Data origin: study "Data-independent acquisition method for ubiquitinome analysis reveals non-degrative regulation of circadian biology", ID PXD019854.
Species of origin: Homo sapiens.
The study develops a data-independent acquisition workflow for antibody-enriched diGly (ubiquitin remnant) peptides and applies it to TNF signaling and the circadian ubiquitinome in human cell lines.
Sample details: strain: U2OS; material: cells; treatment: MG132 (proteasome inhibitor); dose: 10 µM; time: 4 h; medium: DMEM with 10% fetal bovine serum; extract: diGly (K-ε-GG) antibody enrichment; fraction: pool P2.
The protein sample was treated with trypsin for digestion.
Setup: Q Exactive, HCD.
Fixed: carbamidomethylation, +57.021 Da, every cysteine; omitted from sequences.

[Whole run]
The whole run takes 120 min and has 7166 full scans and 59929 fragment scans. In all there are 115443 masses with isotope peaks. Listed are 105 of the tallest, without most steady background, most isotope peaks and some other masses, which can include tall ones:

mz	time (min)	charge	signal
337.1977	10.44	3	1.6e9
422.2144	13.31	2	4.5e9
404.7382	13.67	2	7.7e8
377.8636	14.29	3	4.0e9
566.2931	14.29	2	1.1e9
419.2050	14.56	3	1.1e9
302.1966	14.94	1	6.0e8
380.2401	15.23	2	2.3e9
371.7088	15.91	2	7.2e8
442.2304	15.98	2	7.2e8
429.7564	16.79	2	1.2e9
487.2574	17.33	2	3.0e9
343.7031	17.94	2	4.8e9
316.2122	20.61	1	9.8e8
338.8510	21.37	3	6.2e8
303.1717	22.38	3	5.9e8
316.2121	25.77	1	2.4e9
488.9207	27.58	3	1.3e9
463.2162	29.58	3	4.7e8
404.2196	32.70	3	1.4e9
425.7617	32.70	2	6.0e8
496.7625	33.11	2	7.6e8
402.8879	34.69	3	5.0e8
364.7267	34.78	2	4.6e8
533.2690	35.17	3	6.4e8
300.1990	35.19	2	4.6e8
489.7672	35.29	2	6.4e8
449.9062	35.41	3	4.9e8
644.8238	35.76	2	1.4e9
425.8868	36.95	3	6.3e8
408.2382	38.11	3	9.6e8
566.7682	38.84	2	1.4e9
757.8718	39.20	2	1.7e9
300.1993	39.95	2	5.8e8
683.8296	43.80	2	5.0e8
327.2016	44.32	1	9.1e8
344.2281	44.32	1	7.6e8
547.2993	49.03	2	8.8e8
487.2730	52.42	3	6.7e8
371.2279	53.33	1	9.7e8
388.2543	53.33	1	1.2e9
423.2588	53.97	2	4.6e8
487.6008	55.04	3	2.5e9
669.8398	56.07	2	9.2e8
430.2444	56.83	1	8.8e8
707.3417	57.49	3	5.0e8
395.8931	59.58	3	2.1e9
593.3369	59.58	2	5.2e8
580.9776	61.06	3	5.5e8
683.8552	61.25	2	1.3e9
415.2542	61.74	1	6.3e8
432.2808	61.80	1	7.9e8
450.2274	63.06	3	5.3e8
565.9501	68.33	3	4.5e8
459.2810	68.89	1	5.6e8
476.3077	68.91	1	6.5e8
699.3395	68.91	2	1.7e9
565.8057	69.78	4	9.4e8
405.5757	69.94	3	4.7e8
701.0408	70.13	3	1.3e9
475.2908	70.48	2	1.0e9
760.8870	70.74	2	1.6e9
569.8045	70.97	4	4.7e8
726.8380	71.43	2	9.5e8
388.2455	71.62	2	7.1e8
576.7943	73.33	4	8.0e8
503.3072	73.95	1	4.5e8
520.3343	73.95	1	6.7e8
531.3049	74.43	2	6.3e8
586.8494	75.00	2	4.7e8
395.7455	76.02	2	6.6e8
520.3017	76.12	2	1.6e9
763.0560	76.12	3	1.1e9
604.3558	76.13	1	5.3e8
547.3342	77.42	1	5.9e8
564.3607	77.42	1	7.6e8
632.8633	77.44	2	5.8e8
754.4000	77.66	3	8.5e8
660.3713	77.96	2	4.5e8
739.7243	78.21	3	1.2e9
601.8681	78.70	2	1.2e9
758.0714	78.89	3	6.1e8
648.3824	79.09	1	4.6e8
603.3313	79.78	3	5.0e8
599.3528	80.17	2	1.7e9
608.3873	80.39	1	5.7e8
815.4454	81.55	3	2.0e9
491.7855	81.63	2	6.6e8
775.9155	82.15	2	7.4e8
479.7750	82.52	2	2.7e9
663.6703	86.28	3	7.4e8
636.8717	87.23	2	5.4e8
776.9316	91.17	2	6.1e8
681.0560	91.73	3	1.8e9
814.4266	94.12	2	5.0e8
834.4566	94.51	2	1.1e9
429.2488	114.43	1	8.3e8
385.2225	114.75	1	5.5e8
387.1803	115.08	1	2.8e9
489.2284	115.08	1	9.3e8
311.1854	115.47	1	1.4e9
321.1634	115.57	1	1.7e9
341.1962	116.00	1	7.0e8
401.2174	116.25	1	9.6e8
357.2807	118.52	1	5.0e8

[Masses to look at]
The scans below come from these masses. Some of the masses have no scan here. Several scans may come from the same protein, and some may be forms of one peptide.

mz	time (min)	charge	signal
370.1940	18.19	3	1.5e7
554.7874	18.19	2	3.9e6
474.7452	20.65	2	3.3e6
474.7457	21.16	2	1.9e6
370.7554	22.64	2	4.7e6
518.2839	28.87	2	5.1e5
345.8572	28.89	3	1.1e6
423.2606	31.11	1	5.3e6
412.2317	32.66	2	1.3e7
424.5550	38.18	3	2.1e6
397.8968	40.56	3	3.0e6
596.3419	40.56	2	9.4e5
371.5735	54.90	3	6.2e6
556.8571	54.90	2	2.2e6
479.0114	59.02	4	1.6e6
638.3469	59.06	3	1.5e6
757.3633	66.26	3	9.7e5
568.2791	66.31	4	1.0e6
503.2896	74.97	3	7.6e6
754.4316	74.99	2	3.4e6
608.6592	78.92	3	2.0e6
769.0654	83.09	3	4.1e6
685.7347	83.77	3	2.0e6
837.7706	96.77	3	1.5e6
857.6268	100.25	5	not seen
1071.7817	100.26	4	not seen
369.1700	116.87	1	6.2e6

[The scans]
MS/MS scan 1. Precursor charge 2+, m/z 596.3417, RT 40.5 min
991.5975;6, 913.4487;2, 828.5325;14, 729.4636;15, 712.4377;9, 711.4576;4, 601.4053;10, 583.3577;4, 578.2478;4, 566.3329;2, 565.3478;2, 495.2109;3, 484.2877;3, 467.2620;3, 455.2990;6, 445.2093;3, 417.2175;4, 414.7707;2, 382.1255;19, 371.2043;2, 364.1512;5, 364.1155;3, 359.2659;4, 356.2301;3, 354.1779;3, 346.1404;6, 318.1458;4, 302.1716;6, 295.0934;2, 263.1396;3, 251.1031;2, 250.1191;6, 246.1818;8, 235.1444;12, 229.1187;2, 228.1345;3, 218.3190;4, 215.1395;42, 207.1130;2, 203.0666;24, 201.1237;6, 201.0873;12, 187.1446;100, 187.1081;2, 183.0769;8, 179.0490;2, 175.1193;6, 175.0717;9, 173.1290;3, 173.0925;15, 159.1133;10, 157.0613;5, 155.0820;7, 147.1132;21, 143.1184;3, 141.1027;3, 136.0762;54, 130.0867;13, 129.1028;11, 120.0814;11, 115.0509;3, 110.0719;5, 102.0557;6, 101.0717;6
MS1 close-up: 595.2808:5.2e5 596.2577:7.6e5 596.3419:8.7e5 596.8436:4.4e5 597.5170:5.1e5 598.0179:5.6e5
Putative IDs:
1. EAYVQK(gg)LVK 99%
Explained peaks:
| m/z | ion |
|---|---|
| 101.07 | imm. Q |
| 102.06 | a1 |
| 129.10 | y1-H2O |
| 130.09 | y1-NH3 |
| 136.08 | imm. Y |
| 147.11 | y1 |
| 173.09 | a2 |
| 183.08 | b2-H2O |
| 201.09 | b2 |
| 246.18 | y2 |
| 346.14 | b3-H2O |
| 359.27 | y3 |
| 364.15 | b3 |
| 414.77 | y6^2 |
| 445.21 | b4-H2O |
| 455.30 | internal K(gg)LV |
| 484.29 | internal QK(gg)L |
| 583.36 | internal VQK(gg)L |
| 601.41 | y4 |
| 712.44 | y5-NH3 |
| 729.46 | y5 |
| 828.53 | y6 |
| 991.60 | y7 |

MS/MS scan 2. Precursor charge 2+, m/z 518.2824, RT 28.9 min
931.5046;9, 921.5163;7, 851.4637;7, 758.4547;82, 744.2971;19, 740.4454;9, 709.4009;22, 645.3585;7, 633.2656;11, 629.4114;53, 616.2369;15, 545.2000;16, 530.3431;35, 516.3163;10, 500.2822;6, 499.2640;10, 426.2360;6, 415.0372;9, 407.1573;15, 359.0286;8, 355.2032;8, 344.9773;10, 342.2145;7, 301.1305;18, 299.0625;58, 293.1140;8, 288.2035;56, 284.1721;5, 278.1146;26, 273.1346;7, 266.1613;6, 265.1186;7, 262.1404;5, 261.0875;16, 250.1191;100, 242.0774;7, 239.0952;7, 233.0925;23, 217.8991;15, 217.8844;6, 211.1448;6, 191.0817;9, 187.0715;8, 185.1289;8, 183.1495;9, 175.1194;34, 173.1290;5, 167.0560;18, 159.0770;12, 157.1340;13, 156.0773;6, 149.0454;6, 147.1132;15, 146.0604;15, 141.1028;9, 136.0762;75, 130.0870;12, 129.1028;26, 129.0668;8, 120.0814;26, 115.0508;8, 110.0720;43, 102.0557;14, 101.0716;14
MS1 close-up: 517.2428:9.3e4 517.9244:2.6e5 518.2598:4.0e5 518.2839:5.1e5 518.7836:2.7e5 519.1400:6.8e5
Putative IDs:
1. NYEVK(gg)LR 99%
Explained peaks:
| m/z | ion |
|---|---|
| 102.06 | imm. E |
| 136.08 | imm. Y |
| 175.12 | y1 |
| 250.12 | a2 |
| 261.09 | b2-NH3 |
| 265.12 | internal YE-CO |
| 278.11 | b2 |
| 288.20 | y2 |
| 293.11 | internal YE |
| 342.21 | internal VK(gg) |
| 407.16 | b3 |
| 530.34 | y3 |
| 629.41 | y4 |
| 740.45 | y5-H2O |
| 758.45 | y5 |
| 921.52 | y6 |

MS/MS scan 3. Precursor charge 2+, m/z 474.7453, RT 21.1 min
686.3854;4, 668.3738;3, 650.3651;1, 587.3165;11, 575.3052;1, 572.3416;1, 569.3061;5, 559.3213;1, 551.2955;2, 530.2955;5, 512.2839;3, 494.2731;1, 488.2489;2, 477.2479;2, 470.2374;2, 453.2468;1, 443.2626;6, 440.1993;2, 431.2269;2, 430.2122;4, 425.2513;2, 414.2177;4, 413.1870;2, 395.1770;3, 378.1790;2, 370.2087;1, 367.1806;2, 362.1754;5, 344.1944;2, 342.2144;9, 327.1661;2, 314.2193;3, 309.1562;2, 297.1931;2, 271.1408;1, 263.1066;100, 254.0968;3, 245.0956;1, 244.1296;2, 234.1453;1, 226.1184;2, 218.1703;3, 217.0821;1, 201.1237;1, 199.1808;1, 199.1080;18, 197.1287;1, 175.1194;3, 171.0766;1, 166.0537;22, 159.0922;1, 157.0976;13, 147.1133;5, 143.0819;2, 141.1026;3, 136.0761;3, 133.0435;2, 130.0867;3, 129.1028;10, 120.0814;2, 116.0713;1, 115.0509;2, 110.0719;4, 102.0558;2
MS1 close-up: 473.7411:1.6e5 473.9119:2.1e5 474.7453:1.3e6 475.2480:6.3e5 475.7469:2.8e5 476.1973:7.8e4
Putative IDs:
1. VGSTK(gg)VPM(ox) 99%
Explained peaks:
| m/z | ion |
|---|---|
| 102.06 | y1-CH4SO |
| 129.10 | a2 |
| 157.10 | b2 |
| 166.05 | y1 |
| 197.13 | internal VP |
| 199.11 | y2-CH4SO |
| 226.12 | b3-H2O |
| 244.13 | b3 |
| 245.10 | y2-H2O |
| 263.11 | y2 |
| 314.22 | internal K(gg)V-CO |
| 327.17 | b4-H2O |
| 342.21 | internal K(gg)V |
| 344.19 | internal TK(gg) |
| 362.18 | y3 |
| 425.25 | internal TK(gg)V-H2O |
| 431.23 | internal STK(gg) |
| 443.26 | internal TK(gg)V |
| 488.25 | internal GSTK(gg) |
| 530.30 | internal STK(gg)V |
| 559.32 | a5 |
| 569.31 | b5-H2O |
| 587.32 | b5 |
| 668.37 | b6-H2O |
| 686.39 | b6 |

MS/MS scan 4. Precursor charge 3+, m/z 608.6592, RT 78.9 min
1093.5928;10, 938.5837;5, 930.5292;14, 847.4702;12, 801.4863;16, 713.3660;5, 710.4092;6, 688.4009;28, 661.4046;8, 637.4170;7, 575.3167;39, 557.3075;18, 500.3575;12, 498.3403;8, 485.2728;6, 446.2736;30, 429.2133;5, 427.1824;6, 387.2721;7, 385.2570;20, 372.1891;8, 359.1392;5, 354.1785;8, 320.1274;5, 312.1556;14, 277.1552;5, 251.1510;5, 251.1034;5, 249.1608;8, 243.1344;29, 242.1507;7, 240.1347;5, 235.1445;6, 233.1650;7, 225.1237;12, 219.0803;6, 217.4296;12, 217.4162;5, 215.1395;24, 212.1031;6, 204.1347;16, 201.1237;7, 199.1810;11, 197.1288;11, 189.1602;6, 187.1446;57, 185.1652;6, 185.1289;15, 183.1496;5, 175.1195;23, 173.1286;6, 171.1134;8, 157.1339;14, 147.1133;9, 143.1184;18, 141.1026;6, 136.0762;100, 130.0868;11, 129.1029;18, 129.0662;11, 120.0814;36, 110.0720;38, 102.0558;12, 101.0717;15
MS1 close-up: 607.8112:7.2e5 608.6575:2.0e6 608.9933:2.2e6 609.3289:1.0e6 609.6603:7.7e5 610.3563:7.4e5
Putative IDs:
1. AGLGTAM(ox)LYELIEK(gg)GK 99%
Explained peaks:
| m/z | ion |
|---|---|
| 101.07 | a2 |
| 102.06 | imm. E |
| 129.07 | b2 |
| 129.10 | y1-H2O |
| 130.09 | y1-NH3 |
| 136.08 | imm. Y |
| 147.11 | y1 |
| 204.13 | y2 |
| 242.15 | b3 |
| 320.13 | internal TAM(ox) |
| 429.21 | internal EK(gg)G |
| 446.27 | y3 |
| 485.27 | internal IEK(gg) |
| 557.31 | y4-H2O |
| 575.32 | y4 |
| 688.40 | y5 |
| 713.37 | b8-H2O |
| 801.49 | y6 |
| 930.53 | y7 |
| 1093.59 | y8 |

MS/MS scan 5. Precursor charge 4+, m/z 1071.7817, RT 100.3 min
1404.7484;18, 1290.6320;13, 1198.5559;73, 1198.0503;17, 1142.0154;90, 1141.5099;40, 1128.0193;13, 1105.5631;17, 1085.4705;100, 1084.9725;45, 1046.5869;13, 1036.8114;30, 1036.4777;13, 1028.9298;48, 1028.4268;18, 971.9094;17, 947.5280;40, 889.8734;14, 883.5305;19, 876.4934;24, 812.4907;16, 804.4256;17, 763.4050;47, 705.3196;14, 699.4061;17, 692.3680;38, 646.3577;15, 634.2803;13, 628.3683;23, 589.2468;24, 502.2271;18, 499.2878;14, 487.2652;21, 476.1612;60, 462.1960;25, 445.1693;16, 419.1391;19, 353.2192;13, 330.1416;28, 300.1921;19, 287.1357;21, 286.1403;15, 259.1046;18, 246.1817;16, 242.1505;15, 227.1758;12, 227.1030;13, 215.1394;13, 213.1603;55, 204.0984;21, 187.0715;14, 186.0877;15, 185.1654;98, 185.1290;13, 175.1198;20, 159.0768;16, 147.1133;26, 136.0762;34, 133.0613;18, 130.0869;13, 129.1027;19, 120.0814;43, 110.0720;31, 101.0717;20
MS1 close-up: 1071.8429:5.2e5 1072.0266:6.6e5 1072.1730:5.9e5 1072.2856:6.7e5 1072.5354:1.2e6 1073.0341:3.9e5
Putative IDs:
1. LVSAQFPIDHFTHIFIDEAGHCM(ox)EPESLVAIAGLM(ox)EVK 90%
Explained peaks:
| m/z | ion |
|---|---|
| 101.07 | imm. Q |
| 110.07 | imm. H |
| 120.08 | imm. F |
| 129.10 | y1-H2O |
| 130.09 | y1-NH3 |
| 147.11 | y1 |
| 185.17 | a2 |
| 213.16 | b2 |
| 242.15 | internal IAG |
| 246.18 | y2 |
| 287.14 | internal SAQ |
| 300.19 | b3 |
| 353.22 | b4-H2O |
| 499.29 | b5 |
| 628.37 | y6-CH4SO |
| 646.36 | b6 |
| 692.37 | y6 |
| 699.41 | y7-CH4SO |
| 763.41 | y7 |
| 812.49 | y8-CH4SO |
| 876.49 | y8 |
| 883.53 | y9-CH4SO |
| 947.53 | y9 |
| 1046.59 | y10 |

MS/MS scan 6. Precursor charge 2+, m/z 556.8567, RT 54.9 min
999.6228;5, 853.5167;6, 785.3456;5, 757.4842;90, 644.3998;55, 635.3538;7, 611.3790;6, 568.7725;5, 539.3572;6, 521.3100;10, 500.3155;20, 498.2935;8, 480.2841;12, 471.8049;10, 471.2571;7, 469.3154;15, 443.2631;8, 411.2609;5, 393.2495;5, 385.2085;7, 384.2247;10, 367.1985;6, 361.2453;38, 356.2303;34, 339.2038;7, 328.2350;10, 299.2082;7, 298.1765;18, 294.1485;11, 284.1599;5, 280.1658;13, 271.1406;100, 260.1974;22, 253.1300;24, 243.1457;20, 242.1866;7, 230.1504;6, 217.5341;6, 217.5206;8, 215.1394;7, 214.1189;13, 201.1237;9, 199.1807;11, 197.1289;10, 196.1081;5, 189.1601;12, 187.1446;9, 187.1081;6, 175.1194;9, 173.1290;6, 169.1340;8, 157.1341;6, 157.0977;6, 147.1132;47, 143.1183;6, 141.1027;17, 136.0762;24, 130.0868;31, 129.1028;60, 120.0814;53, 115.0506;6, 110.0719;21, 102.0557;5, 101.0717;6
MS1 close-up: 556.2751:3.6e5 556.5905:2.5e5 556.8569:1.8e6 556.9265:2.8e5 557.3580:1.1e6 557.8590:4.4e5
Putative IDs:
1. LK(gg)ISPVTLK 90%
Explained peaks:
| m/z | ion |
|---|---|
| 129.10 | y1-H2O |
| 130.09 | y1-NH3 |
| 147.11 | y1 |
| 242.19 | y2-H2O |
| 260.20 | y2 |
| 280.17 | internal ISP-H2O |
| 284.16 | internal SPV |
| 298.18 | internal ISP |
| 328.24 | a2 |
| 339.20 | b2-NH3 |
| 356.23 | b2 |
| 361.25 | y3 |
| 385.21 | internal SPVT |
| 411.26 | internal PVTL |
| 443.26 | internal K(gg)IS |
| 469.32 | b3 |
| 500.32 | y8^2 |
| 539.36 | y5-H2O |
| 644.40 | y6 |
| 757.48 | y7 |
| 853.52 | b7 |
| 999.62 | y8 |

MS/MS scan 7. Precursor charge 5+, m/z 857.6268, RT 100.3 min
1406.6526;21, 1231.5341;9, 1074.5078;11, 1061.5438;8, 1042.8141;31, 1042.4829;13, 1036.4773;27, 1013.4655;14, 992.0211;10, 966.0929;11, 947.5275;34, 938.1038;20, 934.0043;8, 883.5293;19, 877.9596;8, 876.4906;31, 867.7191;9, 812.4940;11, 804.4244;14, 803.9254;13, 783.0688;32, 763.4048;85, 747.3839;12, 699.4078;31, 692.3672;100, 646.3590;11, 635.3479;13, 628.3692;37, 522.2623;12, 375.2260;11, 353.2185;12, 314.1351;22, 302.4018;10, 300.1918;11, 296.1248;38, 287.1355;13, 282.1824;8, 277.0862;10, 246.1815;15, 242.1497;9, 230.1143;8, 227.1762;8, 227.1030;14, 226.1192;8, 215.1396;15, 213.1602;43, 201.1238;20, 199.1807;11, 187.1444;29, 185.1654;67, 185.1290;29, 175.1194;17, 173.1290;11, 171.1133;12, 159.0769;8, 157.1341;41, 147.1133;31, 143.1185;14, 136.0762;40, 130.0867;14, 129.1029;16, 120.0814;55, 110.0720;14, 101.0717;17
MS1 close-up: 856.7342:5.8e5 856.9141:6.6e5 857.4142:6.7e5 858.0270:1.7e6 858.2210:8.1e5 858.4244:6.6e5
The same neutral mass as scan 5, in a different charge state and at about the same time. The peaks in common include scan 5's b3, b6, y1, y2, y6, y7, y8 and y9.
Putative IDs:
1. LVSAQFPIDHFTHIFIDEAGHCM(ox)EPESLVAIAGLM(ox)EVK 90%
Explained peaks:
| m/z | ion |
|---|---|
| 101.07 | imm. Q |
| 110.07 | imm. H |
| 120.08 | imm. F |
| 129.10 | y1-H2O |
| 130.09 | y1-NH3 |
| 143.12 | internal VA-CO |
| 147.11 | y1 |
| 157.13 | internal AI-CO |
| 159.08 | internal SA |
| 171.11 | internal VA |
| 173.13 | internal SL-CO |
| 185.13 | internal AI |
| 185.17 | a2 |
| 201.12 | internal SL |
| 213.16 | b2 |
| 227.10 | internal EP |
| 242.15 | internal IAG |
| 246.18 | y2 |
| 277.09 | internal M(ox)E |
| 282.18 | b3-H2O |
| 287.14 | internal SAQ |
| 296.12 | internal PES-H2O |
| 300.19 | b3 |
| 314.14 | internal PES |
| 353.22 | b4-H2O |
| 375.23 | y3 |
| 522.26 | y4 |
| 628.37 | y6-CH4SO |
| 635.35 | y5 |
| 646.36 | b6 |
| 692.37 | y6 |
| 699.41 | y7-CH4SO |
| 747.38 | b13^2 |
| 763.40 | y7 |
| 803.93 | b14^2 |
| 804.42 | b14^2 M+1 |
| 812.49 | y8-CH4SO |
| 876.49 | y8 |
| 883.53 | y9-CH4SO |
| 934.00 | b16^2 |
| 938.10 | b24^3 |
| 947.53 | y9 |
| 1013.47 | b26^3 |
| 1042.48 | b27^3 |
| 1042.81 | b27^3 M+1 |
| 1406.65 | b24^2 |

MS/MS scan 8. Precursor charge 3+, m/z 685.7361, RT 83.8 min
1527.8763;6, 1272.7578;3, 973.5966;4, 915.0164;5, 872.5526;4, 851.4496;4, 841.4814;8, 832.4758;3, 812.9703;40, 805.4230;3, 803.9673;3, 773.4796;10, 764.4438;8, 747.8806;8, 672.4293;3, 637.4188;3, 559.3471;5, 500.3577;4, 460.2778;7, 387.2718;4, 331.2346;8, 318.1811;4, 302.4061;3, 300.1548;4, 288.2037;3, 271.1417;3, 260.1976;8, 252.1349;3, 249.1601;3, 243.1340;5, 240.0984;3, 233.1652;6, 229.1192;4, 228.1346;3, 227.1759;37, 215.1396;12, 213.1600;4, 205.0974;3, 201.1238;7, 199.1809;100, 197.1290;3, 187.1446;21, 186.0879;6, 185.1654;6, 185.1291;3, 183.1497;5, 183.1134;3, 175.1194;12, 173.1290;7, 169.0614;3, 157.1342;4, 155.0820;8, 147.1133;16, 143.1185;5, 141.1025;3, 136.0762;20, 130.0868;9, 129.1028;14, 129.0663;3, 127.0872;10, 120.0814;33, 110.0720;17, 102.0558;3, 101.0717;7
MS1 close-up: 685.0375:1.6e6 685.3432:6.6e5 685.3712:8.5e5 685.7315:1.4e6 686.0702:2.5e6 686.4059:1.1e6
Putative IDs:
1. IIFGPPGTGK(gg)TVTLVEAIK 99%
Explained peaks:
| m/z | ion |
|---|---|
| 102.06 | imm. E |
| 120.08 | imm. F |
| 127.09 | internal GP-CO |
| 129.10 | y1-H2O |
| 130.09 | y1-NH3 |
| 147.11 | y1 |
| 155.08 | internal GP |
| 157.13 | internal AI-CO |
| 173.13 | internal TV-CO |
| 183.11 | internal TV-H2O |
| 185.13 | internal AI |
| 185.17 | internal LV-CO |
| 187.14 | internal TL-CO |
| 197.13 | internal TL-H2O |
| 199.18 | a2 |
| 201.12 | internal TV |
| 205.10 | internal FG |
| 213.16 | internal LV |
| 215.14 | internal TL |
| 227.18 | b2 |
| 229.12 | internal VE |
| 252.13 | internal GPP |
| 260.20 | y2 |
| 300.15 | internal VEA |
| 318.18 | internal IFG |
| 331.23 | y3 |
| 460.28 | y4 |
| 559.35 | y5 |
| 672.43 | y6 |
| 764.44 | y14^2 |
| 773.48 | y7 |
| 803.97 | y15-H2O^2 |
| 812.97 | y15^2 |
| 832.48 | y16-H2O^2 |
| 841.48 | y16^2 |
| 872.55 | y8 |
| 915.02 | y17^2 |
| 973.60 | y9 |
| 1272.76 | y11 |
| 1527.88 | y14 |

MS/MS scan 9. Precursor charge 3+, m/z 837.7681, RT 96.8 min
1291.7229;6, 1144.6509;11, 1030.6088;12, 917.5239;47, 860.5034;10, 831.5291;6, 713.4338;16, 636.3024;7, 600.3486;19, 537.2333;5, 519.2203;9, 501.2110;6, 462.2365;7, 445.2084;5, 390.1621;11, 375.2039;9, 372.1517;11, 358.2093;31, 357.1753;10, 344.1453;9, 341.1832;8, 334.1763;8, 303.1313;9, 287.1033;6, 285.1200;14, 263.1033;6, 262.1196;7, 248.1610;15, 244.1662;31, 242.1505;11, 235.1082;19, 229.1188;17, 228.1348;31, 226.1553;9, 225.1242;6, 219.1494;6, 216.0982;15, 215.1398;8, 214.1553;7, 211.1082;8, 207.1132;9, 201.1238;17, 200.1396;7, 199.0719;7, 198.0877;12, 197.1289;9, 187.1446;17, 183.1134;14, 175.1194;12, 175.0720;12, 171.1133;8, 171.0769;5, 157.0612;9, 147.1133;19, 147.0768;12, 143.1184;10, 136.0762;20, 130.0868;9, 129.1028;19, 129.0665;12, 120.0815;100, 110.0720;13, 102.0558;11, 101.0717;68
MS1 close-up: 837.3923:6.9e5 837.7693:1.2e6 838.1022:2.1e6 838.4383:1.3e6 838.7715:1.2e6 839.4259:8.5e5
Putative IDs:
1. SSQSFVQLDLDFNLGFLK(gg)NPK 99%
Explained peaks:
| m/z | ion |
|---|---|
| 101.07 | imm. Q |
| 120.08 | imm. F |
| 129.10 | y1-H2O |
| 130.09 | y1-NH3 |
| 143.12 | internal LG-CO |
| 147.08 | a2 |
| 147.11 | y1 |
| 157.06 | b2-H2O |
| 171.11 | internal LG |
| 175.07 | b2 |
| 198.09 | internal SQ-H2O |
| 200.14 | internal VQ-CO |
| 201.12 | internal LD-CO |
| 207.11 | internal SF-CO |
| 214.16 | internal QL-CO |
| 216.10 | internal SQ |
| 226.16 | y2-H2O |
| 228.13 | internal VQ |
| 229.12 | internal LD |
| 235.11 | internal SF |
| 242.15 | internal QL |
| 244.17 | y2 |
| 262.12 | internal FN |
| 263.10 | internal DF |
| 285.12 | b3-H2O |
| 303.13 | b3 |
| 334.18 | internal SFV |
| 341.18 | y3-NH3 |
| 344.15 | internal DLD |
| 357.18 | internal QLD |
| 358.21 | y3 |
| 372.15 | b4-H2O |
| 375.20 | internal FVQ |
| 390.16 | b4 |
| 462.24 | internal QSFV |
| 519.22 | b5-H2O |
| 537.23 | b5 |
| 600.35 | y4 |
| 636.30 | b6 |
| 713.43 | y5 |
| 860.50 | y6 |
| 917.52 | y7 |
| 1030.61 | y8 |
| 1144.65 | y9 |
| 1291.72 | y10 |

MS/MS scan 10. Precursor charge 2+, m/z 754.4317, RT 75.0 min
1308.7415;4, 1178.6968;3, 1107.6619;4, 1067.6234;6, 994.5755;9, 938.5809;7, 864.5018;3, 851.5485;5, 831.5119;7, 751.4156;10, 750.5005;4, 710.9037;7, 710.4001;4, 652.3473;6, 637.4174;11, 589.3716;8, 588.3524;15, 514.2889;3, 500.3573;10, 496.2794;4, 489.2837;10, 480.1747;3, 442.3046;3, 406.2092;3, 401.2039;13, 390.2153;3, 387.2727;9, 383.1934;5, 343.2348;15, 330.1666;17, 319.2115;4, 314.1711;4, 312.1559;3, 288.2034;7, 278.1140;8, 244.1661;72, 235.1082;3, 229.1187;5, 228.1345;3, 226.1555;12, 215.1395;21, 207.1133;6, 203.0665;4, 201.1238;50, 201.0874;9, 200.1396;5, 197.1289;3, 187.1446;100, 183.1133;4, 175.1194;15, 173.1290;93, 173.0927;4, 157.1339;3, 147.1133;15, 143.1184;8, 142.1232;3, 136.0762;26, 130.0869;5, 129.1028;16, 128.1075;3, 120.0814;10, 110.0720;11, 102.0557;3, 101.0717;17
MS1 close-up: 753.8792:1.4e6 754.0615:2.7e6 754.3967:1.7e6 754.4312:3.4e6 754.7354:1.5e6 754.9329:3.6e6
Putative IDs:
1. TVEALYK(gg)FVVPK 99%
Explained peaks:
| m/z | ion |
|---|---|
| 102.06 | imm. E |
| 120.08 | imm. F |
| 129.10 | y1-H2O |
| 130.09 | y1-NH3 |
| 136.08 | imm. Y |
| 147.11 | y1 |
| 173.09 | internal EA-CO |
| 173.13 | a2 |
| 183.11 | b2-H2O |
| 197.13 | internal VP |
| 201.09 | internal EA |
| 201.12 | b2 |
| 226.16 | y2-H2O |
| 229.12 | internal VE |
| 244.17 | y2 |
| 312.16 | b3-H2O |
| 314.17 | internal EAL |
| 330.17 | b3 |
| 343.23 | y3 |
| 383.19 | b4-H2O |
| 390.22 | internal K(gg)F |
| 401.20 | b4 |
| 406.21 | internal YK(gg) |
| 442.30 | y4 |
| 489.28 | internal K(gg)FV |
| 496.28 | b5-H2O |
| 514.29 | b5 |
| 588.35 | internal K(gg)FVV |
| 589.37 | y5 |
| 652.35 | internal YK(gg)FV |
| 831.51 | y6 |
| 994.58 | y7 |
| 1107.66 | y8 |
| 1178.70 | y9 |

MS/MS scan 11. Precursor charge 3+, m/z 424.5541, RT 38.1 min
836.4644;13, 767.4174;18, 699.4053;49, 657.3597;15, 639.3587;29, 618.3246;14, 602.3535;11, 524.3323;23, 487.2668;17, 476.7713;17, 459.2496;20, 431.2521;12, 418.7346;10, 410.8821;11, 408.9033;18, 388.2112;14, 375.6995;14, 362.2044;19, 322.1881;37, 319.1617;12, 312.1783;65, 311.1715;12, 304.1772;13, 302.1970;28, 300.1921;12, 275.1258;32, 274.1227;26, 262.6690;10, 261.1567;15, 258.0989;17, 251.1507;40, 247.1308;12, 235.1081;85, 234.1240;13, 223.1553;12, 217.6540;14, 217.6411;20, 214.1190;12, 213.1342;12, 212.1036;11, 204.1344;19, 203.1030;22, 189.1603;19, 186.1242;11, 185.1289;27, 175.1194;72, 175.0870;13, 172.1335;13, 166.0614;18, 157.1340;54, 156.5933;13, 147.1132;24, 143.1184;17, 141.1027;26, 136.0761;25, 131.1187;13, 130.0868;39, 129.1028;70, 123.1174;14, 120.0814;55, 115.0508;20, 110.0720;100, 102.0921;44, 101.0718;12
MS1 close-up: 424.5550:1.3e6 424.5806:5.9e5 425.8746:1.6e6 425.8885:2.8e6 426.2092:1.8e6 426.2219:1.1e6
Putative IDs:
1. DFK(gg)QDVLHR 99%
Explained peaks:
| m/z | ion |
|---|---|
| 101.07 | imm. Q |
| 110.07 | imm. H |
| 120.08 | imm. F |
| 156.59 | y2^2 |
| 175.12 | y1 |
| 213.13 | y3^2 |
| 235.11 | a2 |
| 262.67 | y4^2 |
| 312.18 | y2 |
| 375.70 | y6-NH3^2 |
| 524.33 | y4 |
| 639.36 | y5 |
| 767.42 | y6 |

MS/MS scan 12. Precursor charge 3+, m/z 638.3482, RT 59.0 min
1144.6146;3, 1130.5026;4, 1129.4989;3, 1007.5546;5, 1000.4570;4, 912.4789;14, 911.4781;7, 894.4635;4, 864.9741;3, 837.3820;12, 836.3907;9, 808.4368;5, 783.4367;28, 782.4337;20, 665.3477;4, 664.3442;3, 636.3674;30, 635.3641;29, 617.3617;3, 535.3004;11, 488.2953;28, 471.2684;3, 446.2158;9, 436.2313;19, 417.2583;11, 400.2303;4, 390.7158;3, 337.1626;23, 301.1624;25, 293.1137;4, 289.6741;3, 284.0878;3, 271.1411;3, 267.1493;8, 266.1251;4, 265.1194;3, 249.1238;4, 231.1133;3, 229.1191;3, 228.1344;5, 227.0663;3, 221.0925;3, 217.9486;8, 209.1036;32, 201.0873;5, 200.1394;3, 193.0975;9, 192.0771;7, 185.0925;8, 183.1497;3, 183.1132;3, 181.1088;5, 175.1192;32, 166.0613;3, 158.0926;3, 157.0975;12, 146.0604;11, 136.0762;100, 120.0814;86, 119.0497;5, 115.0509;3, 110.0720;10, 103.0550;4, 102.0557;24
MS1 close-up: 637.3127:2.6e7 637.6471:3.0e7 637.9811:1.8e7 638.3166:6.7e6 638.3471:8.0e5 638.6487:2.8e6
Putative IDs:
1. SPLTQK(gg)HGLGYSLLER 90%
Explained peaks:
| m/z | ion |
|---|---|
| 102.06 | imm. E |
| 110.07 | imm. H |
| 136.08 | imm. Y |
| 157.10 | a2 |
| 158.09 | y1-NH3 |
| 175.12 | y1 |
| 185.09 | b2 |
| 228.13 | internal GLG |
| 390.72 | y6^2 |
| 617.36 | y5 |
| 808.44 | y13^2 |
| 864.97 | y14^2 |
| 1007.55 | y9 |
| 1144.61 | y10 |

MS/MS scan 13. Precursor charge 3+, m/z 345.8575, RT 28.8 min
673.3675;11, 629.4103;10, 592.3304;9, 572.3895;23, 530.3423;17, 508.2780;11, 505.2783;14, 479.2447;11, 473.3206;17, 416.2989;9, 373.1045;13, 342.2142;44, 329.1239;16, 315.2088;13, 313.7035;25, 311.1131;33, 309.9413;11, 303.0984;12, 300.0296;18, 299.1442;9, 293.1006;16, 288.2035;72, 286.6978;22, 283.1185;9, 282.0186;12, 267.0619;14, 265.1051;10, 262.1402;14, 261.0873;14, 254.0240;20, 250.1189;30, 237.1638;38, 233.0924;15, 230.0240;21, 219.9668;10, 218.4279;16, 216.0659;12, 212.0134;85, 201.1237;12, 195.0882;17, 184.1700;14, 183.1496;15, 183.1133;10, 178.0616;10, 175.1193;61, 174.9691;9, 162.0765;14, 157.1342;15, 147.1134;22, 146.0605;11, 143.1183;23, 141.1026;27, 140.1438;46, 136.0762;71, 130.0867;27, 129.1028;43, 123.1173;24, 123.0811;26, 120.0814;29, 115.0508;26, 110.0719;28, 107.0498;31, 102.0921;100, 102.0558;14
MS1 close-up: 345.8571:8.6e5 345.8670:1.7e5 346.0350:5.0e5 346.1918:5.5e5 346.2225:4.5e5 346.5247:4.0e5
Same neutral mass as scan 2, in a different charge state and at about the same time. Recurring here: that scan's y1, y2, y3 and y4.
Putative IDs:
1. NYEVK(gg)LR 98%
Explained peaks:
| m/z | ion |
|---|---|
| 102.06 | imm. E |
| 136.08 | imm. Y |
| 175.12 | y1 |
| 250.12 | a2 |
| 261.09 | b2-NH3 |
| 288.20 | y2 |
| 315.21 | y4^2 |
| 530.34 | y3 |
| 629.41 | y4 |

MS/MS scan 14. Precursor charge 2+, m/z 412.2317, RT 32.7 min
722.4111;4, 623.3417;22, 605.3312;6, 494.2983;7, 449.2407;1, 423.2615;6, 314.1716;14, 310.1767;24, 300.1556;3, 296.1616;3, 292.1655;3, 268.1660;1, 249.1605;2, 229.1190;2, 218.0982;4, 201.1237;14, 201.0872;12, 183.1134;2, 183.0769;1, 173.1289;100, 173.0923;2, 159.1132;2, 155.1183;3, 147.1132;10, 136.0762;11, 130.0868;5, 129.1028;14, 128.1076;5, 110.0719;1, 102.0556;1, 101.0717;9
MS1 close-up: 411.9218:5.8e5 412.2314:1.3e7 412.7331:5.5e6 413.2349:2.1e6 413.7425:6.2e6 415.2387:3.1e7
Compared with scan 10, this peptide measures about 684.40 Da lighter. Shared peaks include that scan's b2 and y1. Shifted by that mass: scan 10's y7 to 310.18 (y2 here), y8 to 423.26 (y3 here), y9 to 494.30 (y4 here).
Putative IDs:
1. TVEALYK 99%
Explained peaks:
| m/z | ion |
|---|---|
| 102.06 | imm. E |
| 129.10 | y1-H2O |
| 130.09 | y1-NH3 |
| 136.08 | imm. Y |
| 147.11 | y1 |
| 173.09 | internal EA-CO |
| 173.13 | a2 |
| 183.08 | internal EA-H2O |
| 183.11 | b2-H2O |
| 201.09 | internal EA |
| 201.12 | b2 |
| 229.12 | internal VE |
| 292.17 | y2-H2O |
| 296.16 | internal EAL-H2O |
| 300.16 | internal VEA |
| 310.18 | y2 |
| 314.17 | internal EAL |
| 423.26 | y3 |
| 494.30 | y4 |
| 605.33 | y5-H2O |
| 623.34 | y5 |
| 722.41 | y6 |

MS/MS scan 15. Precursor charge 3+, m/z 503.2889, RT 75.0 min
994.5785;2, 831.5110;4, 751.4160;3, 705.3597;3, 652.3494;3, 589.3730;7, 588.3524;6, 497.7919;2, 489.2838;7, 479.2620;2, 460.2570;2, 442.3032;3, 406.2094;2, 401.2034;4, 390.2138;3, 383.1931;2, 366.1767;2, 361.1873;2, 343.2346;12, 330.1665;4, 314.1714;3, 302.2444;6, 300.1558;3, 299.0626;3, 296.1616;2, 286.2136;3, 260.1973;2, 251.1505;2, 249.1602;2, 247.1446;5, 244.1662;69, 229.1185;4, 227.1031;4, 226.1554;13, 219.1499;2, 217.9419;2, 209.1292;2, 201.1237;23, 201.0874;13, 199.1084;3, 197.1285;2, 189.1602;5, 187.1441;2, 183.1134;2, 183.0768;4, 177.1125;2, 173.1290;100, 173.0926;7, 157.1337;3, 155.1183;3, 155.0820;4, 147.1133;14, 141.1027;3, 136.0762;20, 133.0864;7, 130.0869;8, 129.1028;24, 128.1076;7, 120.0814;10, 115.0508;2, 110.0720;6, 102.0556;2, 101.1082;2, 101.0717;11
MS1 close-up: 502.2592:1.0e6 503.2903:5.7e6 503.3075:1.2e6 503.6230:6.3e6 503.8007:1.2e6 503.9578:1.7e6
Same neutral mass as scan 10, in a different charge state and at about the same time. Recurring here: that scan's b4, y1, y2, y3, y4, y5, y6 and y7.
Putative IDs:
1. TVEALYK(gg)FVVPK 99%
Explained peaks:
| m/z | ion |
|---|---|
| 101.11 | imm. K |
| 102.06 | imm. E |
| 120.08 | imm. F |
| 129.10 | y1-H2O |
| 130.09 | y1-NH3 |
| 136.08 | imm. Y |
| 147.11 | y1 |
| 173.09 | internal EA-CO |
| 173.13 | a2 |
| 183.08 | internal EA-H2O |
| 183.11 | b2-H2O |
| 197.13 | internal VP |
| 201.09 | internal EA |
| 201.12 | b2 |
| 219.15 | internal FV-CO |
| 226.16 | y2-H2O |
| 229.12 | internal VE |
| 244.17 | y2 |
| 247.14 | internal FV |
| 296.16 | internal EAL-H2O |
| 300.16 | internal VEA |
| 314.17 | internal EAL |
| 330.17 | b3 |
| 343.23 | y3 |
| 383.19 | b4-H2O |
| 390.21 | internal K(gg)F |
| 401.20 | b4 |
| 406.21 | internal YK(gg) |
| 442.30 | y4 |
| 489.28 | internal K(gg)FV |
| 497.79 | y7^2 |
| 588.35 | internal K(gg)FVV |
| 589.37 | y5 |
| 652.35 | internal YK(gg)FV |
| 831.51 | y6 |
| 994.58 | y7 |

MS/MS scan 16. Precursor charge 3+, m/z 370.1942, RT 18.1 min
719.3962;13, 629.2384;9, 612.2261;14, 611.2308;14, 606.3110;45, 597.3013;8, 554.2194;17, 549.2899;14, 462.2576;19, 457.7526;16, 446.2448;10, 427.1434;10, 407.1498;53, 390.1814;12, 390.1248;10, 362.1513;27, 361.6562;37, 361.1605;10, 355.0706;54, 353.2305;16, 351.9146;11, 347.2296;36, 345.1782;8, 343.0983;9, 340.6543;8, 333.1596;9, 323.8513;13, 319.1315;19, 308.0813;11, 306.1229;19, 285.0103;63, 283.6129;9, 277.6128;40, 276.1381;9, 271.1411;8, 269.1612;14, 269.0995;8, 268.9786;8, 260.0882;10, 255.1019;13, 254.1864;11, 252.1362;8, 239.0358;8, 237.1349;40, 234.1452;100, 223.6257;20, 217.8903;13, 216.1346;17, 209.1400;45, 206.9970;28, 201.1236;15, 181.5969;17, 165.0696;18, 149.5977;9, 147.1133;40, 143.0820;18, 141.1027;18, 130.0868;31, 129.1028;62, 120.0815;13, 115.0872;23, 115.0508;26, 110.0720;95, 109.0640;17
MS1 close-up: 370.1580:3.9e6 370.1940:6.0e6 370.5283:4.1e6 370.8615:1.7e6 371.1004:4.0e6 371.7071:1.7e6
Putative IDs:
1. M(ox)K(gg)LGSDISK 99%
Explained peaks:
| m/z | ion |
|---|---|
| 109.06 | y2-NH3^2 |
| 129.10 | y1-H2O |
| 130.09 | y1-NH3 |
| 147.11 | y1 |
| 216.13 | y2-H2O |
| 234.15 | y2 |
| 252.14 | b3^2 |
| 260.09 | internal GSD |
| 347.23 | y3 |
| 390.18 | b2 |
| 462.26 | y4 |
| 549.29 | y5 |
| 606.31 | y6 |
| 719.40 | y7 |

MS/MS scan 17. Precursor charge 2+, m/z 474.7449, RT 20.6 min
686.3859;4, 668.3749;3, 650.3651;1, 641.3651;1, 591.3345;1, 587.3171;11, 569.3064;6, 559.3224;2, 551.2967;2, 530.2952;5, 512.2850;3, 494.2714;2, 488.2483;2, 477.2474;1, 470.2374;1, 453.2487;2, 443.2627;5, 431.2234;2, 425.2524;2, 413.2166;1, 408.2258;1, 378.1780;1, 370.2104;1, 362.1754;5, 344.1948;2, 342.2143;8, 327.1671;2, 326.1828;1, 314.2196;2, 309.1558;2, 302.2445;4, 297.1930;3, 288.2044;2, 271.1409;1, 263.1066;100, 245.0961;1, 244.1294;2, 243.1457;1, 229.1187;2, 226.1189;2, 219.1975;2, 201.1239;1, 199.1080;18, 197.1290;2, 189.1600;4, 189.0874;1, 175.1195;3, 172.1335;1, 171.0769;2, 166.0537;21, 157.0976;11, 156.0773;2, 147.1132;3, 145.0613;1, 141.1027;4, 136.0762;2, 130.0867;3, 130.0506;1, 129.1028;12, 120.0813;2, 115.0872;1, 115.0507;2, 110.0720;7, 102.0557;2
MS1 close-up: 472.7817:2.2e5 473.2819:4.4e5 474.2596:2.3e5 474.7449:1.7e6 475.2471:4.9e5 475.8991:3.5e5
The same precursor as scan 3. Shared peaks include scan 3's b2, b3, b5, b6, y1, y2 and y3.
Putative IDs:
1. VGSTK(gg)VPM(ox) 99%
Explained peaks:
| m/z | ion |
|---|---|
| 102.06 | y1-CH4SO |
| 129.10 | a2 |
| 145.06 | internal GS |
| 157.10 | b2 |
| 166.05 | y1 |
| 171.08 | internal ST-H2O |
| 189.09 | internal ST |
| 197.13 | internal VP |
| 199.11 | y2-CH4SO |
| 226.12 | b3-H2O |
| 244.13 | b3 |
| 245.10 | y2-H2O |
| 263.11 | y2 |
| 314.22 | internal K(gg)V-CO |
| 326.18 | internal TK(gg)-H2O |
| 327.17 | b4-H2O |
| 342.21 | internal K(gg)V |
| 344.19 | internal TK(gg) |
| 362.18 | y3 |
| 413.22 | internal STK(gg)-H2O |
| 425.25 | internal TK(gg)V-H2O |
| 431.22 | internal STK(gg) |
| 443.26 | internal TK(gg)V |
| 488.25 | internal GSTK(gg) |
| 530.30 | internal STK(gg)V |
| 559.32 | a5 |
| 569.31 | b5-H2O |
| 587.32 | b5 |
| 641.37 | y5-CH4SO |
| 668.37 | b6-H2O |
| 686.39 | b6 |

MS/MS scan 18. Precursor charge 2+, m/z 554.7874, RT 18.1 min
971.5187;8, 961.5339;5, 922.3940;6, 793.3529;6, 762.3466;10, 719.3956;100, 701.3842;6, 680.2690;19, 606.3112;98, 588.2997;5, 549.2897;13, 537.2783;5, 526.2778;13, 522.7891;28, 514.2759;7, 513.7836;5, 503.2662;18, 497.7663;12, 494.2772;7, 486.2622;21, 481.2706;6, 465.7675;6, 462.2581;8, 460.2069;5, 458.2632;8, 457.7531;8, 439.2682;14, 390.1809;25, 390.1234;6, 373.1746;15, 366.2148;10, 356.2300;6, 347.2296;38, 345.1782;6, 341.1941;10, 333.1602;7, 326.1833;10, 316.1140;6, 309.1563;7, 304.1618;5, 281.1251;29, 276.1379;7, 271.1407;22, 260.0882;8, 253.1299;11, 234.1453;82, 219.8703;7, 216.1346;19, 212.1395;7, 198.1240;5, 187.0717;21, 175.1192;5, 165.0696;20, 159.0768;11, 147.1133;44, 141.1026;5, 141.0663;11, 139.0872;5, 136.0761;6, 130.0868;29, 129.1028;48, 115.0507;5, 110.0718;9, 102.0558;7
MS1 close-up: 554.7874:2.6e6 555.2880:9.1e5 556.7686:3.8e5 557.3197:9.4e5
Same neutral mass as scan 16, at another charge and at about the same time. The peaks in common include scan 16's b2, y1, y2, y3, y4, y5, y6 and y7.
Putative IDs:
1. M(ox)K(gg)LGSDISK 99%
Explained peaks:
| m/z | ion |
|---|---|
| 129.10 | y1-H2O |
| 130.09 | y1-NH3 |
| 147.11 | y1 |
| 216.13 | y2-H2O |
| 234.15 | y2 |
| 260.09 | internal GSD |
| 326.18 | b2-CH4SO |
| 347.23 | y3 |
| 356.23 | internal K(gg)L |
| 373.17 | internal LGSD |
| 390.18 | b2 |
| 439.27 | b3-CH4SO |
| 462.26 | y4 |
| 481.27 | y8^2 |
| 503.27 | b3 |
| 522.79 | prec-CH4SO^2 |
| 549.29 | y5 |
| 588.30 | y6-H2O |
| 606.31 | y6 |
| 701.38 | y7-H2O |
| 719.40 | y7 |
| 762.35 | b6 |
| 961.53 | y8 |

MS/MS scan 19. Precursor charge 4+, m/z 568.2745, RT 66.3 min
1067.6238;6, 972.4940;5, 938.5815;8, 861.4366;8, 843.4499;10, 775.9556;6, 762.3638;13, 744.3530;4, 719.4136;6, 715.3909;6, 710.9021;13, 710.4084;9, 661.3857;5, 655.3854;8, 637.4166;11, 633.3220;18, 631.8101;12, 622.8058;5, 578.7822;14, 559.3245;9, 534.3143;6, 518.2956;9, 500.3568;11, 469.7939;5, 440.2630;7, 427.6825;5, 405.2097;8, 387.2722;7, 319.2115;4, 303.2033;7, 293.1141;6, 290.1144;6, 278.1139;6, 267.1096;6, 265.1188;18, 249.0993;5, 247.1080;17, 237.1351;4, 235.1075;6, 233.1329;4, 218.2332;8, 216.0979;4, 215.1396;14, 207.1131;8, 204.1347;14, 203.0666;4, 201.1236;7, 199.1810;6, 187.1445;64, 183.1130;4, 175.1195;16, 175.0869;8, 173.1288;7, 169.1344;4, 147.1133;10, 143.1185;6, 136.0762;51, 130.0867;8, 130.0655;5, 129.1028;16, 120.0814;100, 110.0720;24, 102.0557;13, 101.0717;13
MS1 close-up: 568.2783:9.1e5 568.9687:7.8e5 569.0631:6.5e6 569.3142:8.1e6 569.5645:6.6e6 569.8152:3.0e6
Putative IDs:
1. EHGPESGK(gg)ALAAM(ox)VEDLTER 90%
Explained peaks:
| m/z | ion |
|---|---|
| 102.06 | a1 |
| 110.07 | imm. H |
| 175.12 | y1 |
| 249.10 | b2-H2O |
| 267.11 | b2 |
| 405.21 | y3 |
| 518.30 | y4 |
| 622.81 | b12-H2O^2 |
| 631.81 | b12^2 |
| 633.32 | y5 |
| 744.35 | y6-H2O |
| 762.36 | y6 |
| 861.44 | y7 |

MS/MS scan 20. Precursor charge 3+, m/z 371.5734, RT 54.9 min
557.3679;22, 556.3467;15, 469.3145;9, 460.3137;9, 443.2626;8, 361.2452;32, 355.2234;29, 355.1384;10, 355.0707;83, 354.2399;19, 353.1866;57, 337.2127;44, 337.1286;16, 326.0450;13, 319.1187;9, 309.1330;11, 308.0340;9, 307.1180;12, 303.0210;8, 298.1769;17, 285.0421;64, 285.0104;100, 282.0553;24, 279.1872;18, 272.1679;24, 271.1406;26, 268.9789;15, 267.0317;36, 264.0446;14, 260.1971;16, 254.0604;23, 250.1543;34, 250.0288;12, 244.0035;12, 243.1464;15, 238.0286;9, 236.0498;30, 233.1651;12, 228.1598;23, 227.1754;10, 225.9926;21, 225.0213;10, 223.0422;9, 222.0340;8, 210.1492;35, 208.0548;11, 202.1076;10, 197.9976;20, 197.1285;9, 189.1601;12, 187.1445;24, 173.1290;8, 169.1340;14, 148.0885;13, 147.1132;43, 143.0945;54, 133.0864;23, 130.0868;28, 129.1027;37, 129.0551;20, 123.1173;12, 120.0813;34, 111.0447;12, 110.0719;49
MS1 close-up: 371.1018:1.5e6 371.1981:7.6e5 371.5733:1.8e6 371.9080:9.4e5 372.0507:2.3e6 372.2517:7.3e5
The same neutral mass as scan 6, in a different charge state and at about the same time. Shared peaks include scan 6's b3, y1, y2 and y3.
Putative IDs:
1. LK(gg)ISPVTLK 90%
Explained peaks:
| m/z | ion |
|---|---|
| 129.10 | y1-H2O |
| 130.09 | y1-NH3 |
| 147.11 | y1 |
| 260.20 | y2 |
| 279.19 | y5^2 |
| 361.25 | y3 |
| 460.31 | y4 |
| 469.31 | b3 |
| 556.35 | b4 |
| 557.37 | y5 |

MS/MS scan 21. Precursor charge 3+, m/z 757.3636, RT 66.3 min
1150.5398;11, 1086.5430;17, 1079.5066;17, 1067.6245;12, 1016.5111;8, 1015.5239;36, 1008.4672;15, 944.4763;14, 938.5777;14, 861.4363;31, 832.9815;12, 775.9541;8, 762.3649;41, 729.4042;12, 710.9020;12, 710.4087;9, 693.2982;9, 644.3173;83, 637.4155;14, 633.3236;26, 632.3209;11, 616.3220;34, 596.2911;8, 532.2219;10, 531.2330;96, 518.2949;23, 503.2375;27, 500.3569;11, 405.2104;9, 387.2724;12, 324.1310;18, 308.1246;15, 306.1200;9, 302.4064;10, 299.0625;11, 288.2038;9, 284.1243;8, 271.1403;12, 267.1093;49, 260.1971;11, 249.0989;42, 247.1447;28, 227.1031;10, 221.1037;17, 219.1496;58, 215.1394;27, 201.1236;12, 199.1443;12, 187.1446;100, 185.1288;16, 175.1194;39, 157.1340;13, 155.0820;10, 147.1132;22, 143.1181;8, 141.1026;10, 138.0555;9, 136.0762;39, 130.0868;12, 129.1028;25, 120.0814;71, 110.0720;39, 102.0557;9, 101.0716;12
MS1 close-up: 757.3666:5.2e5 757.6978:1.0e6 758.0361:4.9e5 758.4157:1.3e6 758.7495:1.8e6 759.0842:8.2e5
The same neutral mass as scan 19, at another charge and at about the same time. The peaks in common include that scan's b2, y1, y3, y4, y5, y6 and y7.
Putative IDs:
1. EHGPESGK(gg)ALAAM(ox)VEDLTER 99%
Explained peaks:
| m/z | ion |
|---|---|
| 102.06 | a1 |
| 110.07 | imm. H |
| 175.12 | y1 |
| 249.10 | b2-H2O |
| 267.11 | b2 |
| 284.12 | internal GPE |
| 306.12 | b3-H2O |
| 324.13 | b3 |
| 405.21 | y3 |
| 518.29 | y4 |
| 532.22 | b5-H2O |
| 596.29 | b11^2 |
| 632.32 | y11^2 |
| 633.32 | y5 |
| 762.36 | y6 |
| 861.44 | y7 |
| 944.48 | y8-CH4SO |
| 1008.47 | y8 |
| 1079.51 | y9 |
| 1086.54 | y10-CH4SO |
| 1150.54 | y10 |

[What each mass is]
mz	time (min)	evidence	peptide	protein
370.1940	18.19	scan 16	M(ox)K(gg)LGSDISK	MOV10
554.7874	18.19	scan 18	M(ox)K(gg)LGSDISK	MOV10
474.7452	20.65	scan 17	VGSTK(gg)VPM(ox)	ATP2A2
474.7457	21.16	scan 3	VGSTK(gg)VPM(ox)	ATP2A2
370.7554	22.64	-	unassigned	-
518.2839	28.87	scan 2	NYEVK(gg)LR	MOV10
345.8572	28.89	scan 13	NYEVK(gg)LR	MOV10
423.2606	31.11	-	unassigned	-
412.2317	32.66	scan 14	TVEALYK	SLC25A3
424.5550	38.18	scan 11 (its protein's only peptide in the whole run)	DFK(gg)QDVLHR	MACF1 (or a close relative) (rests on one peptide)
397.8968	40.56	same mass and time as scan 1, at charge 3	EAYVQK(gg)LVK	TENT5C (or a close relative)
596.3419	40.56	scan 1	EAYVQK(gg)LVK	TENT5C (or a close relative)
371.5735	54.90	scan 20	LK(gg)ISPVTLK	TENT5C
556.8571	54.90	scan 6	LK(gg)ISPVTLK	TENT5C
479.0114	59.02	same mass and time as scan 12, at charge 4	SPLTQK(gg)HGLGYSLLER	MOV10
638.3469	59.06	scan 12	SPLTQK(gg)HGLGYSLLER	MOV10
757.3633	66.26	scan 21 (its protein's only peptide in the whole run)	EHGPESGK(gg)ALAAM(ox)VEDLTER	ZSCAN25 (rests on one peptide)
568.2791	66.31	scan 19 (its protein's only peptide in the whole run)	EHGPESGK(gg)ALAAM(ox)VEDLTER	ZSCAN25 (rests on one peptide)
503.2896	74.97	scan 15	TVEALYK(gg)FVVPK	SLC25A3
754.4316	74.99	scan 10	TVEALYK(gg)FVVPK	SLC25A3
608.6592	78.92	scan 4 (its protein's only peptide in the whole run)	AGLGTAM(ox)LYELIEK(gg)GK	RNF25 (rests on one peptide)
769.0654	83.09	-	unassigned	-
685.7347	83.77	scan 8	IIFGPPGTGK(gg)TVTLVEAIK	MOV10
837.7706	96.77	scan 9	SSQSFVQLDLDFNLGFLK(gg)NPK	MOV10
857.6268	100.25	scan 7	LVSAQFPIDHFTHIFIDEAGHCM(ox)EPESLVAIAGLM(ox)EVK	MOV10
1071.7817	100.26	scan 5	LVSAQFPIDHFTHIFIDEAGHCM(ox)EPESLVAIAGLM(ox)EVK	MOV10
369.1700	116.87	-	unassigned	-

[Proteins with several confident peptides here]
- Scans 1, 6 and 20: 2 peptides of Terminal nucleotidyltransferase 5C (TENT5C, Q5VWP2). These scans cover residues 127-144 of its 391 residues. 1 of the peptides could also come from a close relative.
- Scans 2, 5, 7, 8, 9, 12, 13, 16 and 18: 6 peptides of Helicase MOV-10 (MOV10, Q9HCE1). These scans cover residues 93-101, 335-341, 521-539, 629-666, 690-705 and 883-903 of its 1003 residues.
- Scans 10, 14 and 15: 2 peptides of Solute carrier family 25 member 3 (SLC25A3, Q00325). These scans cover residues 241-252 of its 362 residues.